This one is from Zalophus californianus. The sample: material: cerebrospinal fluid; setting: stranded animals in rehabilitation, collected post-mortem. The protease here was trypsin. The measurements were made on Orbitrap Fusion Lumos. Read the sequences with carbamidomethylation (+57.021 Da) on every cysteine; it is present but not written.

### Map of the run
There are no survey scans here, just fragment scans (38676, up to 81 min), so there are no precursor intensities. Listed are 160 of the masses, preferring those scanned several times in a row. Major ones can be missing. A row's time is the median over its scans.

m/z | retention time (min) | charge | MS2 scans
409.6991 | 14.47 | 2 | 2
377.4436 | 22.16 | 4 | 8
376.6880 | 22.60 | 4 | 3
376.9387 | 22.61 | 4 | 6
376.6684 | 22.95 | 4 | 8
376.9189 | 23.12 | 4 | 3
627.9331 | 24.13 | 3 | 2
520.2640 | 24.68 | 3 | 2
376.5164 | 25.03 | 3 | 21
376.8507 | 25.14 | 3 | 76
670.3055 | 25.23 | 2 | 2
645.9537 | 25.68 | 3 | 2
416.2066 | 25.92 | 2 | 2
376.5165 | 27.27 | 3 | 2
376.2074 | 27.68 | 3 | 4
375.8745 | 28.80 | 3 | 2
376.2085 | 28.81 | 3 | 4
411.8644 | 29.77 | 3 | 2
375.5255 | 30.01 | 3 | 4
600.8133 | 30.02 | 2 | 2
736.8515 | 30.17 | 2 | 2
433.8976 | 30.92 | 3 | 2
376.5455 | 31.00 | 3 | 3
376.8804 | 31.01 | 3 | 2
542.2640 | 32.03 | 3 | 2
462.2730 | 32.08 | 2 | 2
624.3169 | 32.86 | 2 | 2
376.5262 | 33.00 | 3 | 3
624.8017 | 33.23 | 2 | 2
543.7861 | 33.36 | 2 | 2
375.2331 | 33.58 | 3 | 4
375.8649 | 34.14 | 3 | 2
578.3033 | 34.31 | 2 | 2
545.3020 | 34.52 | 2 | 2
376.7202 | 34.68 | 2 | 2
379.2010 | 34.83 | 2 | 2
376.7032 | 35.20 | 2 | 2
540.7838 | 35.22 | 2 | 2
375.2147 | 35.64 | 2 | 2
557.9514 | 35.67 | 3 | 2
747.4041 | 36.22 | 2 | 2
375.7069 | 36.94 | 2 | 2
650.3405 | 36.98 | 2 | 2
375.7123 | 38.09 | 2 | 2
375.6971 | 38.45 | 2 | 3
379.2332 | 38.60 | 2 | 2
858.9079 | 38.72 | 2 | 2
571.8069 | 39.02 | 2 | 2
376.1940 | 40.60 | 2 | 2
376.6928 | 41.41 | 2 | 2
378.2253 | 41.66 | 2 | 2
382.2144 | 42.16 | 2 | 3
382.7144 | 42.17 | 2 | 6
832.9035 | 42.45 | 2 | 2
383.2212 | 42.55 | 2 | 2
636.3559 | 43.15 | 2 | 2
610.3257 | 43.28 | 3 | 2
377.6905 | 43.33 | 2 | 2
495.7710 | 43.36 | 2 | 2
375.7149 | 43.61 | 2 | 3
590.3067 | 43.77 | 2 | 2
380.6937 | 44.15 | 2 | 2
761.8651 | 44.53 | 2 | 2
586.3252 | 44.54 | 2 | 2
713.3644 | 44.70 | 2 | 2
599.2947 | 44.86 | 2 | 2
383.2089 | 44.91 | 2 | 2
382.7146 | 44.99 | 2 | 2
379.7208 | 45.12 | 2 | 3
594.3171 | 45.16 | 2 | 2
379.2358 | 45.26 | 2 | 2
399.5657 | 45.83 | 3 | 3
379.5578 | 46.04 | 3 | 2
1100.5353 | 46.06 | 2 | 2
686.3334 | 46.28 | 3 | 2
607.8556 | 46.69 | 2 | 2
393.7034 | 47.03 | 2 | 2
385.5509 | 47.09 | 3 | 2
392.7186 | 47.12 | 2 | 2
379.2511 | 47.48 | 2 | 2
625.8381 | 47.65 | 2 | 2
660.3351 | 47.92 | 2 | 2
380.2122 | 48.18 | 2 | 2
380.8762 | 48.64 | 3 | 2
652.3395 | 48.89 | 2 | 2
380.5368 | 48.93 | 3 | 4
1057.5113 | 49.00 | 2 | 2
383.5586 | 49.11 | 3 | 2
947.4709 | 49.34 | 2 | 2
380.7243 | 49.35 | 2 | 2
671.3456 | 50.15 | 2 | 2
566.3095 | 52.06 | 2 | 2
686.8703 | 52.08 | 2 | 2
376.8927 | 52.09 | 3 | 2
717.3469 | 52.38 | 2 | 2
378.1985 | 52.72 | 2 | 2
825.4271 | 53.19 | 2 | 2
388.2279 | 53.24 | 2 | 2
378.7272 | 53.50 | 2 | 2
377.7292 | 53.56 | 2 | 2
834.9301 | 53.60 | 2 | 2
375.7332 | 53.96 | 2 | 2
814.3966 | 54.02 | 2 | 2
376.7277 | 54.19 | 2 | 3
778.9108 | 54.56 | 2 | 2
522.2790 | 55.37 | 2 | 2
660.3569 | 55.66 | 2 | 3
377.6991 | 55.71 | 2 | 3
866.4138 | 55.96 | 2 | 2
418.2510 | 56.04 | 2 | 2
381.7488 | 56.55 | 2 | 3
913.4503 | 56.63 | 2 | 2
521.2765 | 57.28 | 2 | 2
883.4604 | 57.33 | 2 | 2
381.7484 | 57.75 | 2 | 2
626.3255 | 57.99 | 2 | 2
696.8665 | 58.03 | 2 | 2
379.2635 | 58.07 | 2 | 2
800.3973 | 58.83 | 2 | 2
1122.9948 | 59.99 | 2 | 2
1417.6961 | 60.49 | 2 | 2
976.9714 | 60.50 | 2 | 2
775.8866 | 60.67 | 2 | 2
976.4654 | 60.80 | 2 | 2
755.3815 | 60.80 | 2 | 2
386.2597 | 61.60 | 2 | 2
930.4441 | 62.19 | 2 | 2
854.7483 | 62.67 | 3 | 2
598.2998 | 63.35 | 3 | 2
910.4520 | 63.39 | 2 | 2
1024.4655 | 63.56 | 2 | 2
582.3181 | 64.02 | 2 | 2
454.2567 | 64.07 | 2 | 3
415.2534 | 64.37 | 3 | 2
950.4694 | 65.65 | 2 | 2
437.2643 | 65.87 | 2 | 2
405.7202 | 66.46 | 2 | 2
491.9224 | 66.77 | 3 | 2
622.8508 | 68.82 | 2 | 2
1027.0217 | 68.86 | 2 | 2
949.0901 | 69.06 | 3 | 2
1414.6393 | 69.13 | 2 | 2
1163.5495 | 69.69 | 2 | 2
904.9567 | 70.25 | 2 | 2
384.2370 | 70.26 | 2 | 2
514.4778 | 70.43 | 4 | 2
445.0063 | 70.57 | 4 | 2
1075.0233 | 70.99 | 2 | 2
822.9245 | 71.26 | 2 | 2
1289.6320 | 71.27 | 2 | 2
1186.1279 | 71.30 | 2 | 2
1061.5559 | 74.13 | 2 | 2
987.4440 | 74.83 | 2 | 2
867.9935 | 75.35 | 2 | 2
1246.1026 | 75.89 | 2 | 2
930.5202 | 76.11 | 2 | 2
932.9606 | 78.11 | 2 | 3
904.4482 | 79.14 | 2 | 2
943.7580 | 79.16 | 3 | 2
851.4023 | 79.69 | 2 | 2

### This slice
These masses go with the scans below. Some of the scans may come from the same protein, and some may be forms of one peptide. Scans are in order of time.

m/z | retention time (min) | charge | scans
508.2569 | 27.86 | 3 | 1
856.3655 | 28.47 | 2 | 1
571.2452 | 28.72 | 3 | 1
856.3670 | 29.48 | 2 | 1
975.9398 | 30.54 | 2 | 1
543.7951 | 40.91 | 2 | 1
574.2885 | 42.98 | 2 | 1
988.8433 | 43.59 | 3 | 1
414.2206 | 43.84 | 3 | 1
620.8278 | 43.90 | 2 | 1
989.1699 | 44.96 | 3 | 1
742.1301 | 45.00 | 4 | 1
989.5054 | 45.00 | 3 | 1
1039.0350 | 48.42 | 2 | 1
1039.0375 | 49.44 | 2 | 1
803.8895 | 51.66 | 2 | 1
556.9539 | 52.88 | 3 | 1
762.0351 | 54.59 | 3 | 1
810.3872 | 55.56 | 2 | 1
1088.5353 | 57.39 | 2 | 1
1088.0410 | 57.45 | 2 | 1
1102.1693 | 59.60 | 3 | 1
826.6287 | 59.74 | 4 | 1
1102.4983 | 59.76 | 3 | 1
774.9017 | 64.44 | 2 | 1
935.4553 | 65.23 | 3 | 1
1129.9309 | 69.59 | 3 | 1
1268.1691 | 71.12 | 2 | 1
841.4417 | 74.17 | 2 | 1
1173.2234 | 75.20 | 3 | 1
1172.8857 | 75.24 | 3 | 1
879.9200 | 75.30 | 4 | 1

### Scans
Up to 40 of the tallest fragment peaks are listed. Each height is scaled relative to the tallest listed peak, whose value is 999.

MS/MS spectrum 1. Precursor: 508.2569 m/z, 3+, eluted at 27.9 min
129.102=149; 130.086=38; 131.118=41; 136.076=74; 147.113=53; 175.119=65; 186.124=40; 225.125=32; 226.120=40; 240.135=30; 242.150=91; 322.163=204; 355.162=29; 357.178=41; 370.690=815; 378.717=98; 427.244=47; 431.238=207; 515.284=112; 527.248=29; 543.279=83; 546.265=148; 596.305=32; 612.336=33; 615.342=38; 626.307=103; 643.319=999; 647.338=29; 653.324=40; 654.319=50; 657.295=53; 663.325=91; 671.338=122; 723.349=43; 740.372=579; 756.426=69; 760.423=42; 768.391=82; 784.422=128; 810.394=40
Fragment assignments:
175.119 → y1
225.125 → b2-NH3
242.150 → b2
322.163 → y5^2+
370.690 → y6^2+
431.238 → y3
546.265 → y4
643.319 → y5
723.349 → y6-NH3
740.372 → y6
Candidate peptides:
  IQNQEGIPPDQQR | 90%
From: a variant or close relative of Polyubiquitin-C (UBC, A0A6J2BSP6)

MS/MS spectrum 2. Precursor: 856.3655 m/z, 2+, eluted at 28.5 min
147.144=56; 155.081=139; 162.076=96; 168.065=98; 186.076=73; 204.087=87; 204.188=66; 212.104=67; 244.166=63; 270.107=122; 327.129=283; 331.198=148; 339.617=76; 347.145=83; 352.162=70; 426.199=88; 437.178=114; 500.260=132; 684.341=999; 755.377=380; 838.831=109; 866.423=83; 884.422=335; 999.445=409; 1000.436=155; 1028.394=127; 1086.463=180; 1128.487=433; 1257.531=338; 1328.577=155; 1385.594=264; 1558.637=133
Fragment assignments:
155.081 → b2
212.104 → b3
270.107 → internal PGD
327.129 → b4
437.178 → b6-H2O
500.260 → y6
684.341 → y8
755.377 → y9
884.422 → y10
999.445 → y11
1028.394 → b11
1128.487 → y12
1257.531 → y13
1328.577 → y14
1385.594 → y15
Candidate peptides:
  GPGDGAEEDEAPSGGPGGR | 99%
From: Cell cycle exit and neuronal differentiation protein 1 (CEND1, A0A6J2C0G7)

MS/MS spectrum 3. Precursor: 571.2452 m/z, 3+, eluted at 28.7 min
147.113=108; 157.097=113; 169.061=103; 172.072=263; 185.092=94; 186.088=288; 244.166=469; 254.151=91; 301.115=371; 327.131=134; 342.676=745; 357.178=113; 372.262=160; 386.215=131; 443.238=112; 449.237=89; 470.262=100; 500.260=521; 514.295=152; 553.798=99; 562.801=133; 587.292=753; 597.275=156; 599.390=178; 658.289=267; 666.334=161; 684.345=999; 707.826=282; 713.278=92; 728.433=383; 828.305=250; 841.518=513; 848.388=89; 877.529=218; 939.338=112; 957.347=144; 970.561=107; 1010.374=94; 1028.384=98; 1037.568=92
Same neutral mass as scan 2, in a different charge state and at about the same time. The peaks in common include scan 2's b4, b11, y6 and y8.
Fragment assignments:
157.097 → internal PS-CO
185.092 → internal PS
327.131 → b4
342.676 → y8^2+
386.215 → y4
443.238 → y5
500.260 → y6
587.292 → y7
666.334 → y8-H2O
684.345 → y8
713.278 → b8
828.305 → b9
939.338 → b10-H2O
957.347 → b10
1010.374 → b11-H2O
1028.384 → b11
Candidate peptides:
  GPGDGAEEDEAPSGGPGGR | 99%
From: Cell cycle exit and neuronal differentiation protein 1 (CEND1, A0A6J2C0G7)
Probable co-eluting peptide: NGELENIKPK, charge 2, m/z 571.32; its peaks: y1 147.113, b2 172.072, y2 244.166, b3 301.115, y3 372.262, y5 599.390, y6 728.433, y7 841.518, y8 970.561

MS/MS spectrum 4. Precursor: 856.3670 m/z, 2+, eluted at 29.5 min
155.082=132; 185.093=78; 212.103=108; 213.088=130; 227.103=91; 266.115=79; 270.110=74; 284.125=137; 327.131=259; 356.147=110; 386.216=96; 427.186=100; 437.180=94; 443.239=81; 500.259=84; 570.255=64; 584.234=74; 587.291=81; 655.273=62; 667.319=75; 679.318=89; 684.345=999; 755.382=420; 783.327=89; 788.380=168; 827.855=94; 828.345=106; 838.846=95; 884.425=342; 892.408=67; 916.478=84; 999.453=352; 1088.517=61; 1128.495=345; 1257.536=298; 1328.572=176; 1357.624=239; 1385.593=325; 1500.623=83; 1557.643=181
The same precursor as scan 2. Recurring here: scan 2's y8, y9, y10, y11, y12, y13, y14 and y15.
Fragment assignments:
155.082 → b2
185.093 → internal PS
212.103 → b3
270.110 → internal PGD
327.131 → b4
386.216 → y4
437.180 → b6-H2O
443.239 → y5
500.259 → y6
584.234 → b7
587.291 → y7
667.319 → y8-NH3
684.345 → y8
755.382 → y9
827.855 → y18^2+
884.425 → y10
999.453 → y11
1128.495 → y12
1257.536 → y13
1328.572 → y14
1385.593 → y15
1500.623 → y16
1557.643 → y17
Candidate peptides:
  GPGDGAEEDEAPSGGPGGR | 99%
From: Cell cycle exit and neuronal differentiation protein 1 (CEND1, A0A6J2C0G7)

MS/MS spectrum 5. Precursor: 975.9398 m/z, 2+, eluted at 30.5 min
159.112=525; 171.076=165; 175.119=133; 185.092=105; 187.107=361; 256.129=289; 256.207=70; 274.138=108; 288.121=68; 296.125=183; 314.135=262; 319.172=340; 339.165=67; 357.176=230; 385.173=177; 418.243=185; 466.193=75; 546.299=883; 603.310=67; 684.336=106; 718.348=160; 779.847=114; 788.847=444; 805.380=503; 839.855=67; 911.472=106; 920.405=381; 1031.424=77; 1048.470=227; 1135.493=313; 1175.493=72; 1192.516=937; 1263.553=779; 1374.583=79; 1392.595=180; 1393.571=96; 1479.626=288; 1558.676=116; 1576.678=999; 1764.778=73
Fragment assignments:
159.112 → a2
175.119 → y1
185.092 → internal PS
187.107 → b2
256.129 → b3-H2O
274.138 → b3
288.121 → internal SEA
296.125 → internal PSE-H2O
314.135 → internal PSE
319.172 → y3
357.176 → b4-H2O
385.173 → internal PSEA
418.243 → y4
546.299 → y6
718.348 → y8
779.847 → y17-H2O^2+
788.847 → y17^2+
805.380 → y9
920.405 → y10
1048.470 → y11
1135.493 → y12
1175.493 → y13-NH3
1192.516 → y13
1263.553 → y14
1374.583 → y15-H2O
1392.595 → y15
1479.626 → y16
1558.676 → y17-H2O
1576.678 → y17
Candidate peptides:
  SVSTPSEAGSQDSGDGAVGSR | 99%
From: Cytoplasmic dynein 1 intermediate chain 2 (DYNC1I2, A0A6J2CS70)

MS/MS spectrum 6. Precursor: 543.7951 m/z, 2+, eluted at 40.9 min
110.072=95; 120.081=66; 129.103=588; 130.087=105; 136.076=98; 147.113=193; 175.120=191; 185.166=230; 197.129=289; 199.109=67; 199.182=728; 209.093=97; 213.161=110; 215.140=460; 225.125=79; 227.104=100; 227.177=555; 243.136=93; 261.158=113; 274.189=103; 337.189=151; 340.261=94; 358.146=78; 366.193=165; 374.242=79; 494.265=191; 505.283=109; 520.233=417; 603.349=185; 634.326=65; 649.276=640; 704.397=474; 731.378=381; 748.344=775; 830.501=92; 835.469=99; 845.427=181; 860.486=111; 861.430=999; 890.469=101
Fragment assignments:
175.120 → y1
199.109 → a2
209.093 → b2-H2O
227.104 → b2
274.189 → y2
603.349 → y5
704.397 → y6
860.486 → y8
Candidate peptides:
  EPGVTSIEVR | 90%
From: Transmembrane protein 132A isoform X1 (TMEM132A, A0A6J2BX97)
Probable co-eluting peptide: LIIVEGCQR, charge 2, m/z 544.30; its peaks: b2 227.177, b3 340.261, y4 520.233, y5 649.276, y6 748.344, y7 861.430

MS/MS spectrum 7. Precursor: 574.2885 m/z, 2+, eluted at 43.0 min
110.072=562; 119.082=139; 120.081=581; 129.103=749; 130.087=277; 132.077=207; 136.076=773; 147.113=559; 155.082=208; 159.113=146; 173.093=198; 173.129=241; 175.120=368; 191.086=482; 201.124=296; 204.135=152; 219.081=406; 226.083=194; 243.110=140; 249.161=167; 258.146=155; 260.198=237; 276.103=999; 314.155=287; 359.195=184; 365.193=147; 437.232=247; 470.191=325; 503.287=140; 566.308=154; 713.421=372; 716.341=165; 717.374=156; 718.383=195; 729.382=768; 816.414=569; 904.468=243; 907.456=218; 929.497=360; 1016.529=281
Fragment assignments:
129.103 → y1-H2O
130.087 → y1-NH3
147.113 → y1
191.086 → a2
219.081 → b2
260.198 → y2
314.155 → b3-H2O
365.193 → y6^2+
470.191 → internal PEQD
503.287 → y4
729.382 → y6
816.414 → y7
929.497 → y8
1016.529 → y9
Candidate peptides:
  MSLSPEQDIK | 99%
From: Acyl-coenzyme A thioesterase 9, mitochondrial isoform X1 (ACOT9, A0A6J2EA45)

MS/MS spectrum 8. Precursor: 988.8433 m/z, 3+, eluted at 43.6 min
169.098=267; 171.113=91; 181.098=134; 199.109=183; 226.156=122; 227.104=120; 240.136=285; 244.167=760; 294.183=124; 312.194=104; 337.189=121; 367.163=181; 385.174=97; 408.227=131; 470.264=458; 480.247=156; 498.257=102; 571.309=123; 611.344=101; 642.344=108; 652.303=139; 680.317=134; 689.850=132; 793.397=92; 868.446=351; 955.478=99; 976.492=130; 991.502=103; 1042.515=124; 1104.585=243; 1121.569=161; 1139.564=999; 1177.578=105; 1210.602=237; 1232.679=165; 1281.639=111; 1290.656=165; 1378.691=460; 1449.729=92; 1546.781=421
Fragment assignments:
169.098 → internal PA
171.113 → internal PT-CO
181.098 → internal PT-H2O
199.109 → internal PT
226.156 → y2-H2O
227.104 → internal PE
240.136 → internal APA
244.167 → y2
294.183 → internal PTL-H2O
312.194 → internal PTL
337.189 → internal PAPA
367.163 → b4-H2O
385.174 → b4
408.227 → internal PAPAA
470.264 → y4
480.247 → b5-H2O
498.257 → b5
571.309 → y5
611.344 → b6
642.344 → y6
689.850 → y14^2+
868.446 → y8
955.478 → y9
976.492 → b9
1042.515 → y10
1139.564 → y11
1210.602 → y12
1281.639 → y13
1290.656 → b12
1378.691 → y14
1449.729 → y15
1546.781 → y16
Candidate peptides:
  ADPTLLNNHSNLKPAPAAPSSPEATPEPK | 99%
From: Cell cycle exit and neuronal differentiation protein 1 (CEND1, A0A6J2C0G7)

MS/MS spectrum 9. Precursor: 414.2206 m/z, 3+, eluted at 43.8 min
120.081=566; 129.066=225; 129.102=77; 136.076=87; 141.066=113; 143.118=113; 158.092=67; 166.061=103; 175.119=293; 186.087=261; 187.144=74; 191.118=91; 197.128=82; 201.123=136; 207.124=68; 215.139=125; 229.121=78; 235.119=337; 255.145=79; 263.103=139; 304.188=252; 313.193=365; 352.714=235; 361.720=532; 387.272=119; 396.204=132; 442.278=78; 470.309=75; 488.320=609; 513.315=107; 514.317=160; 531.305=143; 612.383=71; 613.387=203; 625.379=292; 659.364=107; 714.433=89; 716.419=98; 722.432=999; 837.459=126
Fragment assignments:
120.081 → immonium F
129.066 → b2
158.092 → a3
175.119 → y1
186.087 → b3
187.144 → internal TL-CO
197.128 → internal TL-H2O
207.124 → internal PH-CO
215.139 → internal TL
235.119 → internal PH
263.103 → internal FD
304.188 → y5-H2O^2+
313.193 → y5^2+
352.714 → y6-H2O^2+
361.720 → y6^2+
387.272 → y3
470.309 → y4-H2O
488.320 → y4
625.379 → y5
722.432 → y6
837.459 → y7
Candidate peptides:
  AGGAFDPHTLVR | 99%
From: Synaptogyrin (SYNGR1, A0A6J2CWJ6)

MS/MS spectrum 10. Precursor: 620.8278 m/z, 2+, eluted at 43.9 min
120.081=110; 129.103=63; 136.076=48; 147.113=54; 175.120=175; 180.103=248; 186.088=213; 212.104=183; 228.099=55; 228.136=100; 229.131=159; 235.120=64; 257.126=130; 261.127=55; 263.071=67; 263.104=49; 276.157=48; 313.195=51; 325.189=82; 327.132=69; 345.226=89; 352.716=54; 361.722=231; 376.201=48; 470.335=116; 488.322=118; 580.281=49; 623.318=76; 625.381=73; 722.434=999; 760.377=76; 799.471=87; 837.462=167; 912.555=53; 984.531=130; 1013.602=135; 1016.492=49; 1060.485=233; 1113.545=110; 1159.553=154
The same neutral mass as scan 9, at another charge and at about the same time. The peaks in common include that scan's b3, y1, y4, y5, y6, y6^2+ and y7.
Fragment assignments:
120.081 → immonium F
175.120 → y1
186.088 → b3
229.131 → a4
235.120 → internal PH
257.126 → b4
263.104 → internal FD
352.716 → y6-H2O^2+
361.722 → y6^2+
488.322 → y4
625.381 → y5
722.434 → y6
837.462 → y7
984.531 → y8
Candidate peptides:
  AGGAFDPHTLVR | 99%
From: Synaptogyrin (SYNGR1, A0A6J2CWJ6)
Probable co-eluting peptide: VQTLSNQPLLK, charge 2, m/z 620.87; its peaks: y1 147.113, b2 228.136, y4 470.335, y7 799.471, y8 912.555, y9 1013.602

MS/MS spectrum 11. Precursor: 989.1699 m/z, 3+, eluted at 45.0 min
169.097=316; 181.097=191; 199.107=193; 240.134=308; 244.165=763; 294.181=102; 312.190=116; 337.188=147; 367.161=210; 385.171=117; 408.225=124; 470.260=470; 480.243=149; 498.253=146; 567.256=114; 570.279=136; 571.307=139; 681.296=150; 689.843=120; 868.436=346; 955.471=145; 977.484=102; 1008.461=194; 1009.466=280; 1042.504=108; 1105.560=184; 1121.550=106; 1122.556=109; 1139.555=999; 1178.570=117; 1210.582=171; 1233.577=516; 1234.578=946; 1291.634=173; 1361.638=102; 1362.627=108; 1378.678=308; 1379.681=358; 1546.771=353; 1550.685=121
Fragment assignments:
169.097 → internal PA
181.097 → internal PT-H2O
199.107 → internal PT
240.134 → internal APA
244.165 → y2
294.181 → internal PTL-H2O
312.190 → internal PTL
337.188 → internal PAPA
367.161 → b4-H2O
385.171 → b4
408.225 → internal PAPAA
470.260 → y4
480.243 → b5-H2O
498.253 → b5
570.279 → y11^2+
571.307 → y5
689.843 → y14^2+
868.436 → y8
955.471 → y9
1042.504 → y10
1121.550 → y11-H2O
1122.556 → y11-H2O iso1
1139.555 → y11
1210.582 → y12
1291.634 → b12
1378.678 → y14
1379.681 → y14 iso1
1546.771 → y16
Candidate peptides:
  ADPTLLN[Deamidated]NHSNLKPAPAAPSSPEATPEPK | 35%
  ADPTLLNN[Deamidated]HSNLKPAPAAPSSPEATPEPK | 35%
  ADPTLLNNHSN[Deamidated]LKPAPAAPSSPEATPEPK | 25%
Positional isomers that this scan does not fully resolve.
From: Cell cycle exit and neuronal differentiation protein 1 (CEND1, A0A6J2C0G7)

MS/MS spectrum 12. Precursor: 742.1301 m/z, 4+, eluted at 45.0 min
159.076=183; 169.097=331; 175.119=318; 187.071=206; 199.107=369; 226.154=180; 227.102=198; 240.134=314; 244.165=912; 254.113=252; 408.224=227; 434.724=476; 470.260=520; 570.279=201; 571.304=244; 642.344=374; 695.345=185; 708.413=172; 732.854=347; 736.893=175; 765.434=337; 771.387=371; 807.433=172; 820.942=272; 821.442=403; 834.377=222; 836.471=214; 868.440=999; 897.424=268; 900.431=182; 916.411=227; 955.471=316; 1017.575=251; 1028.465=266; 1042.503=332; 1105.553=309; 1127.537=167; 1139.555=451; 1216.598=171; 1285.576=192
Fragment assignments:
159.076 → a2
169.097 → internal PA
187.071 → b2
199.107 → internal PT
226.154 → y2-H2O
227.102 → internal PE
240.134 → internal APA
244.165 → y2
408.224 → internal PAPAA
434.724 → y8^2+
470.260 → y4
570.279 → y11^2+
571.304 → y5
642.344 → y6
771.387 → y7
868.440 → y8
955.471 → y9
1042.503 → y10
1139.555 → y11
Candidate peptides:
  ADPTLLN[Deamidated]NHSNLKPAPAAPSSPEATPEPK | 30%
  ADPTLLNN[Deamidated]HSNLKPAPAAPSSPEATPEPK | 25%
  ADPTLLNNHSN[Deamidated]LKPAPAAPSSPEATPEPK | 25%
Positional isomers that this scan does not fully resolve.
From: Cell cycle exit and neuronal differentiation protein 1 (CEND1, A0A6J2C0G7), if the peptide is right

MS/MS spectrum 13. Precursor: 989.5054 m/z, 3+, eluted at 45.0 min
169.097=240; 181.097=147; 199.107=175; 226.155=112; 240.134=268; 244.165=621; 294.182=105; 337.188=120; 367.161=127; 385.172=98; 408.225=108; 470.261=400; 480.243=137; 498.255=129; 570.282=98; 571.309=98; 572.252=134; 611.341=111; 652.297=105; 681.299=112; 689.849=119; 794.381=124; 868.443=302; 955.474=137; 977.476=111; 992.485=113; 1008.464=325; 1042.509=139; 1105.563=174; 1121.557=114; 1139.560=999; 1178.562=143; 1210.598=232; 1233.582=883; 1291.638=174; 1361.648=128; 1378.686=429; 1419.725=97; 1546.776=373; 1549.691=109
Fragment assignments:
169.097 → internal PA
181.097 → internal PT-H2O
199.107 → internal PT
226.155 → y2-H2O
240.134 → internal APA
244.165 → y2
337.188 → internal PAPA
367.161 → b4-H2O
385.172 → b4
408.225 → internal PAPAA
470.261 → y4
480.243 → b5-H2O
498.255 → b5
570.282 → y11^2+
571.309 → y5
611.341 → b6
689.849 → y14^2+
868.443 → y8
955.474 → y9
977.476 → b9
1042.509 → y10
1121.557 → y11-H2O
1139.560 → y11
1210.598 → y12
1291.638 → b12
1378.686 → y14
1419.725 → b13
1546.776 → y16
Candidate peptides:
  ADPTLLN[Deamidated]NHSNLKPAPAAPSSPEATPEPK at M+1 | 40%
  ADPTLLNN[Deamidated]HSNLKPAPAAPSSPEATPEPK at M+1 | 35%
  ADPTLLNNHSN[Deamidated]LKPAPAAPSSPEATPEPK at M+1 | 15%
From: Cell cycle exit and neuronal differentiation protein 1 (CEND1, A0A6J2C0G7)

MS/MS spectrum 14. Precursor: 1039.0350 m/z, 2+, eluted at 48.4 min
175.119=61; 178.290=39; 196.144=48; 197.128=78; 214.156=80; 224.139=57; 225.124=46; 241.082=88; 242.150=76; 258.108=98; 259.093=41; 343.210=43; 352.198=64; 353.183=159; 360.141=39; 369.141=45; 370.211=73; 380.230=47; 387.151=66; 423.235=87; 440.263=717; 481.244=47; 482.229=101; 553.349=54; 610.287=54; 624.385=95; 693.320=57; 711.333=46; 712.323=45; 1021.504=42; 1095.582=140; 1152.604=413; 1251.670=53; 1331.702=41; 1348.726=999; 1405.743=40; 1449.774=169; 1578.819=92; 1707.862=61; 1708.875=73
Fragment assignments:
175.119 → y1
197.128 → internal PV
214.156 → a2
224.139 → b2-H2O
225.124 → b2-NH3
241.082 → internal EE-H2O
242.150 → b2
258.108 → internal QE
259.093 → internal EE
343.210 → y3
352.198 → b3-H2O
353.183 → b3-NH3
360.141 → internal EET
369.141 → internal QEE-H2O
370.211 → b3
387.151 → internal QEE
423.235 → y4-NH3
440.263 → y4
481.244 → b4-H2O
482.229 → b4-NH3
553.349 → y5
610.287 → b5-H2O
624.385 → y6
711.333 → b6-H2O
712.323 → b6-NH3
1021.504 → b10-H2O
1095.582 → y11
1152.604 → y12
1251.670 → y13
1331.702 → y14-NH3
1348.726 → y14
1449.774 → y15
1578.819 → y16
1707.862 → y17
1708.875 → y17 iso1
Candidate peptides:
  QLQEETPVGGPSTEALPPAR | 99%
From: NADH dehydrogenase [ubiquinone] 1 beta subcomplex subunit 9 (NDUFB9, A0A6J2F6S5)

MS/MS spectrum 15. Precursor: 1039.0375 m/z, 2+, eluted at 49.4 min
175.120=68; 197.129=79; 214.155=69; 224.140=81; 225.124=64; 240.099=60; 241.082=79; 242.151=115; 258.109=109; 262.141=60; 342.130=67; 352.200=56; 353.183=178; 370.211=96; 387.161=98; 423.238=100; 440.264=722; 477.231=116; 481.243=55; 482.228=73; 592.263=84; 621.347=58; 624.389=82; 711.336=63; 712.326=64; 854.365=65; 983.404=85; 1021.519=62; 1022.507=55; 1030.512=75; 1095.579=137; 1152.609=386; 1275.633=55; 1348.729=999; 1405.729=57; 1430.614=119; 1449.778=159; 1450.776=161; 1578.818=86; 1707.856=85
Same precursor as scan 14. The peaks in common include scan 14's y4, y6, y11, y12, y14, y15, y16 and y17.
Fragment assignments:
175.120 → y1
197.129 → internal PV
214.155 → a2
224.140 → b2-H2O
225.124 → b2-NH3
240.099 → internal QE-H2O
242.151 → b2
258.109 → internal QE
352.200 → b3-H2O
353.183 → b3-NH3
370.211 → b3
423.238 → y4-NH3
440.264 → y4
481.243 → b4-H2O
482.228 → b4-NH3
624.389 → y6
711.336 → b6-H2O
1095.579 → y11
1152.609 → y12
1348.729 → y14
1449.778 → y15
1450.776 → y15 iso1
1578.818 → y16
1707.856 → y17
Candidate peptides:
  QLQEETPVGGPSTEALPPAR | 99%
From: NADH dehydrogenase [ubiquinone] 1 beta subcomplex subunit 9 (NDUFB9, A0A6J2F6S5)
Probable co-eluting peptide: ILNNGHSFNVEFDDSQDK, charge 2, m/z 1039.97; its peaks: y2 262.141, y4 477.231, y5 592.263, y8 983.404, y12 1430.614

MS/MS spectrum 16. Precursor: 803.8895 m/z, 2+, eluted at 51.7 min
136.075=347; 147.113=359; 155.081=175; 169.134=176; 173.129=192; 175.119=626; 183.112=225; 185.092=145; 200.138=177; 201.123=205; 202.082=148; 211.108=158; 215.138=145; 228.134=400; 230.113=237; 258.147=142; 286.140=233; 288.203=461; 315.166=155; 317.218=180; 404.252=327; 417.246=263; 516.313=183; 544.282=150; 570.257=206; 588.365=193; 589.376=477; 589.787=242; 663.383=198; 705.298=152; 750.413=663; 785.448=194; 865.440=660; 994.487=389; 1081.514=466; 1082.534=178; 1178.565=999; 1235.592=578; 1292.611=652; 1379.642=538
Fragment assignments:
155.081 → internal GP
175.119 → y1
185.092 → internal PS
200.138 → a2
202.082 → internal NS
211.108 → b2-NH3
228.134 → b2
288.203 → y2
315.166 → b3
417.246 → y3
516.313 → y4
589.787 → y10^2+
663.383 → y5
750.413 → y6
865.440 → y7
994.487 → y8
1081.514 → y9
1178.565 → y10
1235.592 → y11
1292.611 → y12
1379.642 → y13
Candidate peptides:
  LNSGGPSEDSFVEIR | 99%
From: Optineurin (OPTN, A0A6J2CXV5)

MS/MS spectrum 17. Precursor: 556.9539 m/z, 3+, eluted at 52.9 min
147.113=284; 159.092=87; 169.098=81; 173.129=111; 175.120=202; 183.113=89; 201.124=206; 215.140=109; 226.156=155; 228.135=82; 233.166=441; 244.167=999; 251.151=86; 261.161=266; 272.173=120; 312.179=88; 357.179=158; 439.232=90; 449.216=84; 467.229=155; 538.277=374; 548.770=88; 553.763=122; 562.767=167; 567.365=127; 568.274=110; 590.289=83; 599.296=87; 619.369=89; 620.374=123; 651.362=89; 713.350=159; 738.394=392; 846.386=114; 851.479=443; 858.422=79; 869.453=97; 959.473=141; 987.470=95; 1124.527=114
Fragment assignments:
147.113 → y1
226.156 → y2-H2O
244.167 → y2
439.232 → b4
467.229 → internal HTLD
548.770 → b9^2+
568.274 → b5
590.289 → b10-H2O^2+
599.296 → b10^2+
713.350 → b12^2+
846.386 → b7
959.473 → b8
Candidate peptides:
  STIHEMFLHTLDPK | 98%
From: Acyl-coenzyme A thioesterase 9, mitochondrial isoform X1 (ACOT9, A0A6J2EA45)

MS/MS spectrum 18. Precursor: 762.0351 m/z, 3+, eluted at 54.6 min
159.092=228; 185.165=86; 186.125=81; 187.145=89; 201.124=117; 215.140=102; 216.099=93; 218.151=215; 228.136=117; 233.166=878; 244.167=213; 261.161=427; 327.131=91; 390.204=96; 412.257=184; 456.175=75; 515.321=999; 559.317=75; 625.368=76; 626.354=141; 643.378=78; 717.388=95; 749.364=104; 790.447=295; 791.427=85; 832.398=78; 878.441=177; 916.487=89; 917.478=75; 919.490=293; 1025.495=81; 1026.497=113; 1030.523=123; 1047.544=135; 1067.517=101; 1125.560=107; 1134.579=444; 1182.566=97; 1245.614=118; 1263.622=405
Fragment assignments:
159.092 → immonium W
244.167 → y2
412.257 → y4
559.317 → y5
717.388 → y7
749.364 → b8
832.398 → b9-H2O
916.487 → y9
Candidate peptides:
  GTAHPGEVTATCWAQSAFPAPK | 90%
From: Transmembrane protein 132A isoform X1 (TMEM132A, A0A6J2BX97)
Probable co-eluting peptide: FLESQEFQPSIAK, charge 2, m/z 762.39; its peaks: y2 218.151, b2 261.161, b3 390.204, y5 515.321, y6 643.378, y7 790.447, y8 919.490, y9 1047.544, y10 1134.579, y11 1263.622

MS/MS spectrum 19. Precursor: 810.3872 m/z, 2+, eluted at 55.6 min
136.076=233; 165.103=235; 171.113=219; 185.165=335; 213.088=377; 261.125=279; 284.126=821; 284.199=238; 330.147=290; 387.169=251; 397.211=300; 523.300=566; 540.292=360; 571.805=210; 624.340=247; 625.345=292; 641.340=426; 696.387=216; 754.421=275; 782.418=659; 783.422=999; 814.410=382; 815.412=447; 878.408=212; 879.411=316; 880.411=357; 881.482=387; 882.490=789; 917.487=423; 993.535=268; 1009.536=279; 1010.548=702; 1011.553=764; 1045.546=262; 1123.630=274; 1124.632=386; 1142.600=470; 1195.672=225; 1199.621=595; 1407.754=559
Fragment assignments:
136.076 → immonium Y
261.125 → b2
540.292 → y4
571.805 → y10^2+
641.340 → y5
754.421 → y6
917.487 → y7
1045.546 → y9
1142.600 → y10
1199.621 → y11
Candidate peptides:
  [Acetyl]-AFCGPGAYLTHQQK | 99%
From: NADH dehydrogenase [ubiquinone] 1 beta subcomplex subunit 9 (NDUFB9, A0A6J2F6S5)

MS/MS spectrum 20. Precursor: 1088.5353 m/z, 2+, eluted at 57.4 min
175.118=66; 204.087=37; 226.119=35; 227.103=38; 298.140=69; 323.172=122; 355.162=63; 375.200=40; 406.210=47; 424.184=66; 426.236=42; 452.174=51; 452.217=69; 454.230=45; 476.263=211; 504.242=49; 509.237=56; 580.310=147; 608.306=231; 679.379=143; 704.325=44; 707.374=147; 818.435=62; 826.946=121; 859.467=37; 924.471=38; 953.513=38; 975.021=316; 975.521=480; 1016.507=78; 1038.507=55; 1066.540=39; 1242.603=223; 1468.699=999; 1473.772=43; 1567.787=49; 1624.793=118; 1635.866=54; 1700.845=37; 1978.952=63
Fragment assignments:
175.118 → y1
226.119 → internal GPA
227.103 → internal PE
298.140 → internal PAE
323.172 → internal PGPA
355.162 → internal GPAE
375.200 → y3
452.217 → internal PGPAE
454.230 → internal PAEGV
504.242 → y4
509.237 → internal PGPAEG
580.310 → a7
608.306 → b7
679.379 → a8
704.325 → y6
707.374 → b8
1016.507 → y10
1038.507 → y21^2+
1242.603 → y12
1468.699 → y14
1567.787 → y15
1624.793 → y16
1978.952 → y20
Candidate peptides:
  VPGPAEGVPEPEAAAVAEEAER at M+1 | 99%
From: Transmembrane protein 132A isoform X1 (TMEM132A, A0A6J2BX97)

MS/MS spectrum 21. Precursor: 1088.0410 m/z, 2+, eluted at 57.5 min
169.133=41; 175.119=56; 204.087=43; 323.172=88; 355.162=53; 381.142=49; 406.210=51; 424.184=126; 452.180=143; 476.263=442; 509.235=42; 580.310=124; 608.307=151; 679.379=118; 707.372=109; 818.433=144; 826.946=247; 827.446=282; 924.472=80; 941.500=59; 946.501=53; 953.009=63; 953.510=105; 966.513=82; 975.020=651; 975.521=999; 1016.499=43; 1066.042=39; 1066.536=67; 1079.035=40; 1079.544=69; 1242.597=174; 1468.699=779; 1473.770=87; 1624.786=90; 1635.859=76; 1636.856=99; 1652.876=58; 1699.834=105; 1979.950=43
Fragment assignments:
169.133 → a2
175.119 → y1
323.172 → internal PGPA
355.162 → internal GPAE
509.235 → internal PGPAEG
580.310 → a7
608.307 → b7
679.379 → a8
707.372 → b8
1016.499 → y10
1079.035 → precursor-H2O^2+
1079.544 → precursor-H2O^2+ iso1
1242.597 → y12
1468.699 → y14
1624.786 → y16
Candidate peptides:
  VPGPAEGVPEPEAAAVAEEAER | 90%
From: Transmembrane protein 132A isoform X1 (TMEM132A, A0A6J2BX97)

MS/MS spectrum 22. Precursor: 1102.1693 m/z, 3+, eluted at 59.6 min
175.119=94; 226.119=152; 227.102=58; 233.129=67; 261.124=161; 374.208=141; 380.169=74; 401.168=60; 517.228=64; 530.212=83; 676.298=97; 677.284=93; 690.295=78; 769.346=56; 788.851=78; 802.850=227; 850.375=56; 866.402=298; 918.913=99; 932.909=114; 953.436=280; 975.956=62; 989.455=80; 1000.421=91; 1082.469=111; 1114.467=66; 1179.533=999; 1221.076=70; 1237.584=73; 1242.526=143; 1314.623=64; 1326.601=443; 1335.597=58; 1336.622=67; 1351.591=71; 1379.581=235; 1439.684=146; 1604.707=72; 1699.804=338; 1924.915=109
Fragment assignments:
175.119 → y1
226.119 → internal PQ
227.102 → internal PE
233.129 → internal PY-CO
261.124 → internal PY
374.208 → internal PYI
380.169 → internal HNQ
401.168 → b4
517.228 → internal HNQH
530.212 → b5
677.284 → b6
690.295 → b11^2+
769.346 → y7
802.850 → b13^2+
866.402 → y8
932.909 → b15^2+
953.436 → y9
989.455 → b16^2+
1000.421 → b8
1114.467 → b9
1179.533 → y11
1221.076 → y21^2+
1242.526 → b10
1326.601 → y12
1351.591 → a11
1379.581 → b11
1439.684 → y13
1604.707 → b13
1699.804 → y15
1924.915 → y17
Candidate peptides:
  AAEEEFWHNQHPQPYIFPESPGGTSYER at M+1 | 99%
From: NADH dehydrogenase [ubiquinone] 1 beta subcomplex subunit 9 (NDUFB9, A0A6J2F6S5)

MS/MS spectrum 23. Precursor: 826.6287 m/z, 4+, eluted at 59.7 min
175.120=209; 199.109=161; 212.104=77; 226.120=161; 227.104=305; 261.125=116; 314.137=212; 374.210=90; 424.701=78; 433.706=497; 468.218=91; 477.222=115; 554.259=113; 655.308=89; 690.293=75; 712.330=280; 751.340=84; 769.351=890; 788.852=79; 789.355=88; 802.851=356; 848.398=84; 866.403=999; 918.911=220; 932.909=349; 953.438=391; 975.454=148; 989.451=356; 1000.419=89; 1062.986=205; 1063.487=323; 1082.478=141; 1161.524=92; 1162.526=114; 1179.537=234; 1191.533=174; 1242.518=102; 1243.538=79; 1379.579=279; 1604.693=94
Fragment assignments:
175.120 → y1
199.109 → internal PE-CO
212.104 → internal PGG
226.120 → internal PQ
227.104 → internal PE
261.125 → internal PY
314.137 → internal PES
374.210 → internal PYI
424.701 → y8-H2O^2+
433.706 → y8^2+
468.218 → y9-H2O^2+
477.222 → y9^2+
554.259 → y4
655.308 → y5
690.293 → b11^2+
712.330 → y6
751.340 → y7-H2O
769.351 → y7
802.851 → b13^2+
848.398 → y8-H2O
866.403 → y8
932.909 → b15^2+
953.438 → y9
989.451 → b16^2+
1000.419 → b8
1062.986 → b17^2+
1063.487 → b17^2+ iso1
1082.478 → y10
1161.524 → y11-H2O
1162.526 → y11-H2O iso1
1179.537 → y11
1242.518 → b10
1379.579 → b11
1604.693 → b13
Candidate peptides:
  AAEEEFWHNQHPQPYIFPESPGGTSYER | 99%
From: NADH dehydrogenase [ubiquinone] 1 beta subcomplex subunit 9 (NDUFB9, A0A6J2F6S5)

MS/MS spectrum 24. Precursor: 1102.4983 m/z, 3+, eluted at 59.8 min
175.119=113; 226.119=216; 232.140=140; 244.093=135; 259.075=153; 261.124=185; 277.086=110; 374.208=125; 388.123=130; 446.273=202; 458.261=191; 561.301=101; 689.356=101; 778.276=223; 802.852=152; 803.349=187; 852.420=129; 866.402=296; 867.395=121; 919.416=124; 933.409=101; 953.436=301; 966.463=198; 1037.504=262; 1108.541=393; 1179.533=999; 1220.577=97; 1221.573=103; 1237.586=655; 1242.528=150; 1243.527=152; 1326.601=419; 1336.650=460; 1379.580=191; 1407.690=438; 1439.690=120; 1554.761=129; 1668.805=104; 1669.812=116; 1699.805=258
Fragment assignments:
175.119 → y1
374.208 → internal PYI
803.349 → b13^2+
866.402 → y8
933.409 → b15^2+
953.436 → y9
1179.533 → y11
1221.573 → y21^2+
1242.528 → b10
1243.527 → b10 iso1
1326.601 → y12
1379.580 → b11
1439.690 → y13
1699.805 → y15
Candidate peptides:
  AAEEEFWHNQHPQ[Deamidated]PYIFPESPGGTSYER at M+1 | 70%
  AAEEEFWHNQHPQPYIFPESPGGTSYER at M+2 | 15%
The 1 Da shift has two readings: isotope or deamidation.
From: NADH dehydrogenase [ubiquinone] 1 beta subcomplex subunit 9 (NDUFB9, A0A6J2F6S5)

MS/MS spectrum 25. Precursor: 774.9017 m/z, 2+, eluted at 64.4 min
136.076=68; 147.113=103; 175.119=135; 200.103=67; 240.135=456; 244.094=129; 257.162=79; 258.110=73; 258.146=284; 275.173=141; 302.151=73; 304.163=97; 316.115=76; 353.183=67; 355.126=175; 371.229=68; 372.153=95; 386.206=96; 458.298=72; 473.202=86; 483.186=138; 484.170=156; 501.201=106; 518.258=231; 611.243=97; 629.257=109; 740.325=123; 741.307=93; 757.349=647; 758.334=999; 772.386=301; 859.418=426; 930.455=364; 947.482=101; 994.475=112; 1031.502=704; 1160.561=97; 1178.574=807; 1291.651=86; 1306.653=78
Fragment assignments:
175.119 → y1
240.135 → b3-H2O
258.146 → b3
304.163 → y2
371.229 → b4
772.386 → y6
859.418 → y7
930.455 → y8
1031.502 → y9
1160.561 → y10-H2O
1178.574 → y10
1291.651 → y11
Candidate peptides:
  GSLLFTASPLEEER | 99%
From: Biliverdin reductase A (BLVRA, A0A6J2BHE9)

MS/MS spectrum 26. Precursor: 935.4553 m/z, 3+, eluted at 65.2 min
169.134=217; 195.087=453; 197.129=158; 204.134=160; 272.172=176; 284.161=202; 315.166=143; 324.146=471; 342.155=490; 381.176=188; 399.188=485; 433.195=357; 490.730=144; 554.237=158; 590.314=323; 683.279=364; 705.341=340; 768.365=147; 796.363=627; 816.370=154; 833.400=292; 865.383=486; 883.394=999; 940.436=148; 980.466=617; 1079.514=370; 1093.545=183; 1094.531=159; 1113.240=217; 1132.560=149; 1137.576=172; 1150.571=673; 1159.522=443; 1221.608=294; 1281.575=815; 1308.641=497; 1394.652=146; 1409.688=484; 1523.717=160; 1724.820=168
Fragment assignments: no ion series assigned
Candidate peptides: none found
Part of the spectrum fits: HGFPDEISPVSDITSAGLFQDKEEGK, charge 3, m/z 935.12; its peaks: b2 195.087, y2 204.134, b3 342.155, b5 554.237, y5 590.314, b6 683.279, y6 705.341, b7 796.363, y7 833.400, b8 883.394, y8 980.466, b10 1079.514, y9 1093.545, y10 1150.571, y11 1221.608, b12 1281.575, y12 1308.641, b13 1394.652, y13 1409.688

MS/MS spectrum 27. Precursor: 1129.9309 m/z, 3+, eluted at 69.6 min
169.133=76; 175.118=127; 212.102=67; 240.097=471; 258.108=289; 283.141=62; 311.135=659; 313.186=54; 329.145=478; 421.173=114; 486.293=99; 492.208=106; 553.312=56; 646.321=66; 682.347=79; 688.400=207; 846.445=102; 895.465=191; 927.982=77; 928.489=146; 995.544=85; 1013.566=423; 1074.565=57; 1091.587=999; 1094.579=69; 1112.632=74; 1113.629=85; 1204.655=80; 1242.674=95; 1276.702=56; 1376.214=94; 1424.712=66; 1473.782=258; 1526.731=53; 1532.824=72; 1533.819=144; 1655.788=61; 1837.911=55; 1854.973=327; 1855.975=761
Fragment assignments:
175.118 → y1
240.097 → b2-H2O
258.108 → b2
311.135 → b3-H2O
313.186 → internal QAL
329.145 → b3
421.173 → internal YQE
688.400 → y6
927.982 → b18^2+
928.489 → b18^2+ iso1
995.544 → y9-H2O
1013.566 → y9
1112.632 → y10
1113.629 → y10 iso1
1532.824 → b15
1533.819 → b15 iso1
1854.973 → b18
1855.975 → b18 iso1
Candidate peptides:
  EQALPVGGVELRPADPPQYQEVPLDEAVTLR at M+1 | 80%
  EQALPVGGVELRPADPPQYQ[Deamidated]EVPLDEAVTLR | 10%
The 1 Da shift has two readings: isotope or deamidation.
From: Transmembrane protein 132A isoform X1 (TMEM132A, A0A6J2BX97)

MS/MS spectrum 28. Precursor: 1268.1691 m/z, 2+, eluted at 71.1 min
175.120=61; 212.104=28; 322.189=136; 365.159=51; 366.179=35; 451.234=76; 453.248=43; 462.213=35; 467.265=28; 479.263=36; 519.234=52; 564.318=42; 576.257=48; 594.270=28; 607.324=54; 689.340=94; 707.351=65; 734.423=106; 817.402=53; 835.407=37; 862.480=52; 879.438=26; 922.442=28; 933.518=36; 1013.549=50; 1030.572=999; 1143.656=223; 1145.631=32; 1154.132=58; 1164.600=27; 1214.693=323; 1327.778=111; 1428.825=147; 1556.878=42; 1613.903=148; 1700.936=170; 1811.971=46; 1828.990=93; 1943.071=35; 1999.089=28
Fragment assignments:
175.120 → y1
212.104 → internal GGP
322.189 → y2
365.159 → b6-H2O
366.179 → internal PGPGG
451.234 → y3
453.248 → internal PGGLQ
462.213 → b7-H2O
467.265 → internal PAQGL
479.263 → internal PGPGGL
519.234 → b8-H2O
564.318 → y4
576.257 → b9-H2O
594.270 → b9
689.340 → b10-H2O
707.351 → b10
734.423 → y6
817.402 → b11-H2O
835.407 → b11
862.480 → y7
922.442 → b12
933.518 → y8
1013.549 → y9-NH3
1030.572 → y9
1143.656 → y10
1154.132 → y23^2+
1214.693 → y11
1327.778 → y12
1428.825 → y13
1556.878 → y14
1613.903 → y15
1700.936 → y16
1811.971 → y17-NH3
1828.990 → y17
1999.089 → y19
Candidate peptides:
  GGGGPGPGGLQSGQTIALPAQGLIEFR | 99%
From: Transcriptional activator protein Pur-beta (PURB, A0A6J2BE86)

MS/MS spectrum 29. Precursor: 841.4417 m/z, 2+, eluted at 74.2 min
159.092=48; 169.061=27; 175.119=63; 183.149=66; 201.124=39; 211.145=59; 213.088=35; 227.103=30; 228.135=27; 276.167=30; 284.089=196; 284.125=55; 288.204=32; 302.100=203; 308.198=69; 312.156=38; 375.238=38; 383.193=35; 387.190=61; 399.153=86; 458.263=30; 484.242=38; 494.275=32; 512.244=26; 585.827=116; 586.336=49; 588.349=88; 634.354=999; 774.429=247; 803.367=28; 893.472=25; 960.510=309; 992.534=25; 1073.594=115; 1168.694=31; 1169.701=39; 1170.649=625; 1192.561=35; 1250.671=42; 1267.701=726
Fragment assignments:
159.092 → immonium W
169.061 → b2-H2O
175.119 → y1
183.149 → internal LP-CO
201.124 → internal VT
211.145 → internal LP
276.167 → y2
284.089 → b3-H2O
302.100 → b3
308.198 → internal LPP
375.238 → y3
383.193 → internal GDLP
494.275 → internal PPLW
585.827 → y9^2+
588.349 → y5
634.354 → y10^2+
774.429 → y6
960.510 → y7
1073.594 → y8
1170.649 → y9
1250.671 → y10-NH3
1267.701 → y10
Candidate peptides:
  EGDLPPLWWNVVTR | 99%
From: NADH dehydrogenase [ubiquinone] 1 beta subcomplex subunit 9 (NDUFB9, A0A6J2F6S5)

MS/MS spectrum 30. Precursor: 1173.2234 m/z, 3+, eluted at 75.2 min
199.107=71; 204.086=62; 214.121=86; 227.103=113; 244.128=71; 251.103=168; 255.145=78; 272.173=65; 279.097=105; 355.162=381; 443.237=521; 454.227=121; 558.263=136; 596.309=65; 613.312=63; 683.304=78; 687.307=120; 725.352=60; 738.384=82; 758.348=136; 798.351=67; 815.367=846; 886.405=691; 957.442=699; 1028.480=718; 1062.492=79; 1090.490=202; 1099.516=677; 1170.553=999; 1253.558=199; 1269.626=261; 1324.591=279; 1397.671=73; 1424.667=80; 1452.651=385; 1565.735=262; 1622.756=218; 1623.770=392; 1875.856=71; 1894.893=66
Fragment assignments:
199.107 → internal PE-CO
214.121 → internal AAA
227.103 → internal PE
251.103 → a2
255.145 → y2-NH3
272.173 → y2
279.097 → b2
355.162 → internal PEQ
443.237 → y5
558.263 → y6
596.309 → internal PEQVAA
687.307 → y7
758.348 → y8
815.367 → y9
886.405 → y10
957.442 → y11
1028.480 → y12
1062.492 → a9
1090.490 → b9
1099.516 → y13
1170.553 → y14
1253.558 → b10
1269.626 → y15
1324.591 → b11
1397.671 → y16
1452.651 → b12
1565.735 → b13
1622.756 → b14
1623.770 → y18
1875.856 → b17-H2O
1894.893 → y21
Candidate peptides:
  DYLGDFIEHYAQLGPSSPEQVAAAAAGAEDGGGPR at M+1 | 99%
From: Transcriptional activator protein Pur-beta (PURB, A0A6J2BE86)

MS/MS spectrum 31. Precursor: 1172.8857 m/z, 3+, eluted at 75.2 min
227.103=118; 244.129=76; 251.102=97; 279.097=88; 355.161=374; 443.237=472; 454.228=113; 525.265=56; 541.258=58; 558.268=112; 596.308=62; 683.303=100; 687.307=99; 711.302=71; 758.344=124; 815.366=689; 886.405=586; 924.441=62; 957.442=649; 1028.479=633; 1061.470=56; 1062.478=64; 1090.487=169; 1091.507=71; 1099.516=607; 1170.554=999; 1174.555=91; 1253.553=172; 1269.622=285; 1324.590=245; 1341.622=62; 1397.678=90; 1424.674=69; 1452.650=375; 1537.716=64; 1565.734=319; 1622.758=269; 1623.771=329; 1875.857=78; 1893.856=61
Fragment assignments:
227.103 → internal PE
251.102 → a2
279.097 → b2
355.161 → internal PEQ
443.237 → y5
454.228 → internal PEQV
525.265 → internal PEQVA
541.258 → y13-H2O^2+
558.268 → y6
596.308 → internal PEQVAA
683.303 → a6
687.307 → y7
711.302 → b6
758.344 → y8
815.366 → y9
886.405 → y10
957.442 → y11
1028.479 → y12
1090.487 → b9
1099.516 → y13
1170.554 → y14
1253.553 → b10
1269.622 → y15
1324.590 → b11
1397.678 → y16
1452.650 → b12
1537.716 → b30^2+
1565.734 → b13
1622.758 → b14
1623.771 → y18
1875.857 → b17-H2O
1893.856 → b17
Candidate peptides:
  DYLGDFIEHYAQLGPSSPEQVAAAAAGAEDGGGPR | 99%
From: Transcriptional activator protein Pur-beta (PURB, A0A6J2BE86)

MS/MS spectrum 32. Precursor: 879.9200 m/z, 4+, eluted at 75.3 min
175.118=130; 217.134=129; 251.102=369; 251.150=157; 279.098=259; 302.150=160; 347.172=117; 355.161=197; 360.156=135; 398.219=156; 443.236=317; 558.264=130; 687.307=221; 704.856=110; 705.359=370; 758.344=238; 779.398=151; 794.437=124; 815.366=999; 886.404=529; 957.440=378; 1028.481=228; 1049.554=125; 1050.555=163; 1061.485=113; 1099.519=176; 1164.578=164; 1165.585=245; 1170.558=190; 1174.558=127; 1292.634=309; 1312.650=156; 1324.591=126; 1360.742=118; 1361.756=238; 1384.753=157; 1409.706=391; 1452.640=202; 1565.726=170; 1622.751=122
Same neutral mass as scan 31, at another charge and at about the same time. Recurring here: scan 31's y7, y8, y9, y10, y11, y12, y13 and y14.
Fragment assignments:
175.118 → y1
251.102 → a2
279.098 → b2
355.161 → internal PEQ
443.236 → y5
558.264 → y6
687.307 → y7
758.344 → y8
815.366 → y9
886.404 → y10
957.440 → y11
1028.481 → y12
1099.519 → y13
1170.558 → y14
1324.591 → b11
1452.640 → b12
1565.726 → b13
1622.751 → b14
Candidate peptides:
  DYLGDFIEHYAQLGPSSPEQVAAAAAGAEDGGGPR | 90%
From: Transcriptional activator protein Pur-beta (PURB, A0A6J2BE86)

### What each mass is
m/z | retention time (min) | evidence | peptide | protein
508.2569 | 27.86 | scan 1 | IQNQEGIPPDQQR | a variant or close relative of UBC
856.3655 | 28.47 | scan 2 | GPGDGAEEDEAPSGGPGGR | CEND1
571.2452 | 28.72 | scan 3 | GPGDGAEEDEAPSGGPGGR | CEND1
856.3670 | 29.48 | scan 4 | GPGDGAEEDEAPSGGPGGR | CEND1
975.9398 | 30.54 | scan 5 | SVSTPSEAGSQDSGDGAVGSR | DYNC1I2
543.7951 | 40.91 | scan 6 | EPGVTSIEVR | TMEM132A
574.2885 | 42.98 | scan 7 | MSLSPEQDIK | ACOT9
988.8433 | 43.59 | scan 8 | ADPTLLNNHSNLKPAPAAPSSPEATPEPK | CEND1
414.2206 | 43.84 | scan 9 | AGGAFDPHTLVR | SYNGR1
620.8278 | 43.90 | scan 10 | AGGAFDPHTLVR | SYNGR1
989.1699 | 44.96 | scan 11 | ADPTLLN[Deamidated]NHSNLKPAPAAPSSPEATPEPK (site uncertain) | CEND1
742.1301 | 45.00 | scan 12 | ADPTLLN[Deamidated]NHSNLKPAPAAPSSPEATPEPK (only a guess) | CEND1, if the peptide is right
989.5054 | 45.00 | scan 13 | ADPTLLN[Deamidated]NHSNLKPAPAAPSSPEATPEPK at M+1 (uncertain) | CEND1
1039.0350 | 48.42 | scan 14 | QLQEETPVGGPSTEALPPAR | NDUFB9
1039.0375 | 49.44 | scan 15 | QLQEETPVGGPSTEALPPAR | NDUFB9
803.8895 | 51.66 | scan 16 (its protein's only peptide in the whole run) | LNSGGPSEDSFVEIR | OPTN (rests on one peptide)
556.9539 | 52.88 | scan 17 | STIHEMFLHTLDPK | ACOT9
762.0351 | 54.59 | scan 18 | GTAHPGEVTATCWAQSAFPAPK | TMEM132A
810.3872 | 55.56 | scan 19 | [Acetyl]-AFCGPGAYLTHQQK | NDUFB9
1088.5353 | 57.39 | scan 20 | VPGPAEGVPEPEAAAVAEEAER at M+1 | TMEM132A
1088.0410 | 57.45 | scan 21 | VPGPAEGVPEPEAAAVAEEAER | TMEM132A
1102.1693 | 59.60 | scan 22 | AAEEEFWHNQHPQPYIFPESPGGTSYER at M+1 | NDUFB9
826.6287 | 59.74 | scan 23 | AAEEEFWHNQHPQPYIFPESPGGTSYER | NDUFB9
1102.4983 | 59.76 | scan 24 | AAEEEFWHNQHPQ[Deamidated]PYIFPESPGGTSYER at M+1 (uncertain) | NDUFB9
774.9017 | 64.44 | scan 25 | GSLLFTASPLEEER | BLVRA
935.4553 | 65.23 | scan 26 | unknown | -
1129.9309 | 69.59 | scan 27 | EQALPVGGVELRPADPPQYQEVPLDEAVTLR at M+1 (uncertain) | TMEM132A
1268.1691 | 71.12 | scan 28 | GGGGPGPGGLQSGQTIALPAQGLIEFR | PURB
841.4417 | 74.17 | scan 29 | EGDLPPLWWNVVTR | NDUFB9
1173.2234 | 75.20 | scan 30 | DYLGDFIEHYAQLGPSSPEQVAAAAAGAEDGGGPR at M+1 | PURB
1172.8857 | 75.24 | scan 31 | DYLGDFIEHYAQLGPSSPEQVAAAAAGAEDGGGPR | PURB
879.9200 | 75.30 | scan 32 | DYLGDFIEHYAQLGPSSPEQVAAAAAGAEDGGGPR | PURB

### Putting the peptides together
- Scans 2, 3, 4, 8, 11 and 13: 2 peptides of Cell cycle exit and neuronal differentiation protein 1 (CEND1, A0A6J2C0G7). These scans cover residues 66-113 of its 148 residues. Scan 12 may belong here too.
- Scans 6, 18, 20, 21 and 27: 4 peptides of Transmembrane protein 132A isoform X1 (TMEM132A, A0A6J2BX97). These scans cover residues 229-259, 515-536, 607-616 and 656-677 of its 1027 residues.
- Scans 7 and 17: 2 peptides of Acyl-coenzyme A thioesterase 9, mitochondrial isoform X1 (ACOT9, A0A6J2EA45). These scans cover residues 166-175 and 268-281 of its 443 residues.
- Scans 14, 15, 19, 22, 23, 24 and 29: 4 peptides of NADH dehydrogenase [ubiquinone] 1 beta subcomplex subunit 9 (NDUFB9, A0A6J2F6S5). These scans cover residues 2-15, 66-93, 139-158 and 160-173 of its 179 residues.
- Scans 28, 30, 31 and 32: 2 peptides of Transcriptional activator protein Pur-beta (PURB, A0A6J2BE86). These scans cover residues 83-117 and 154-180 of its 304 residues.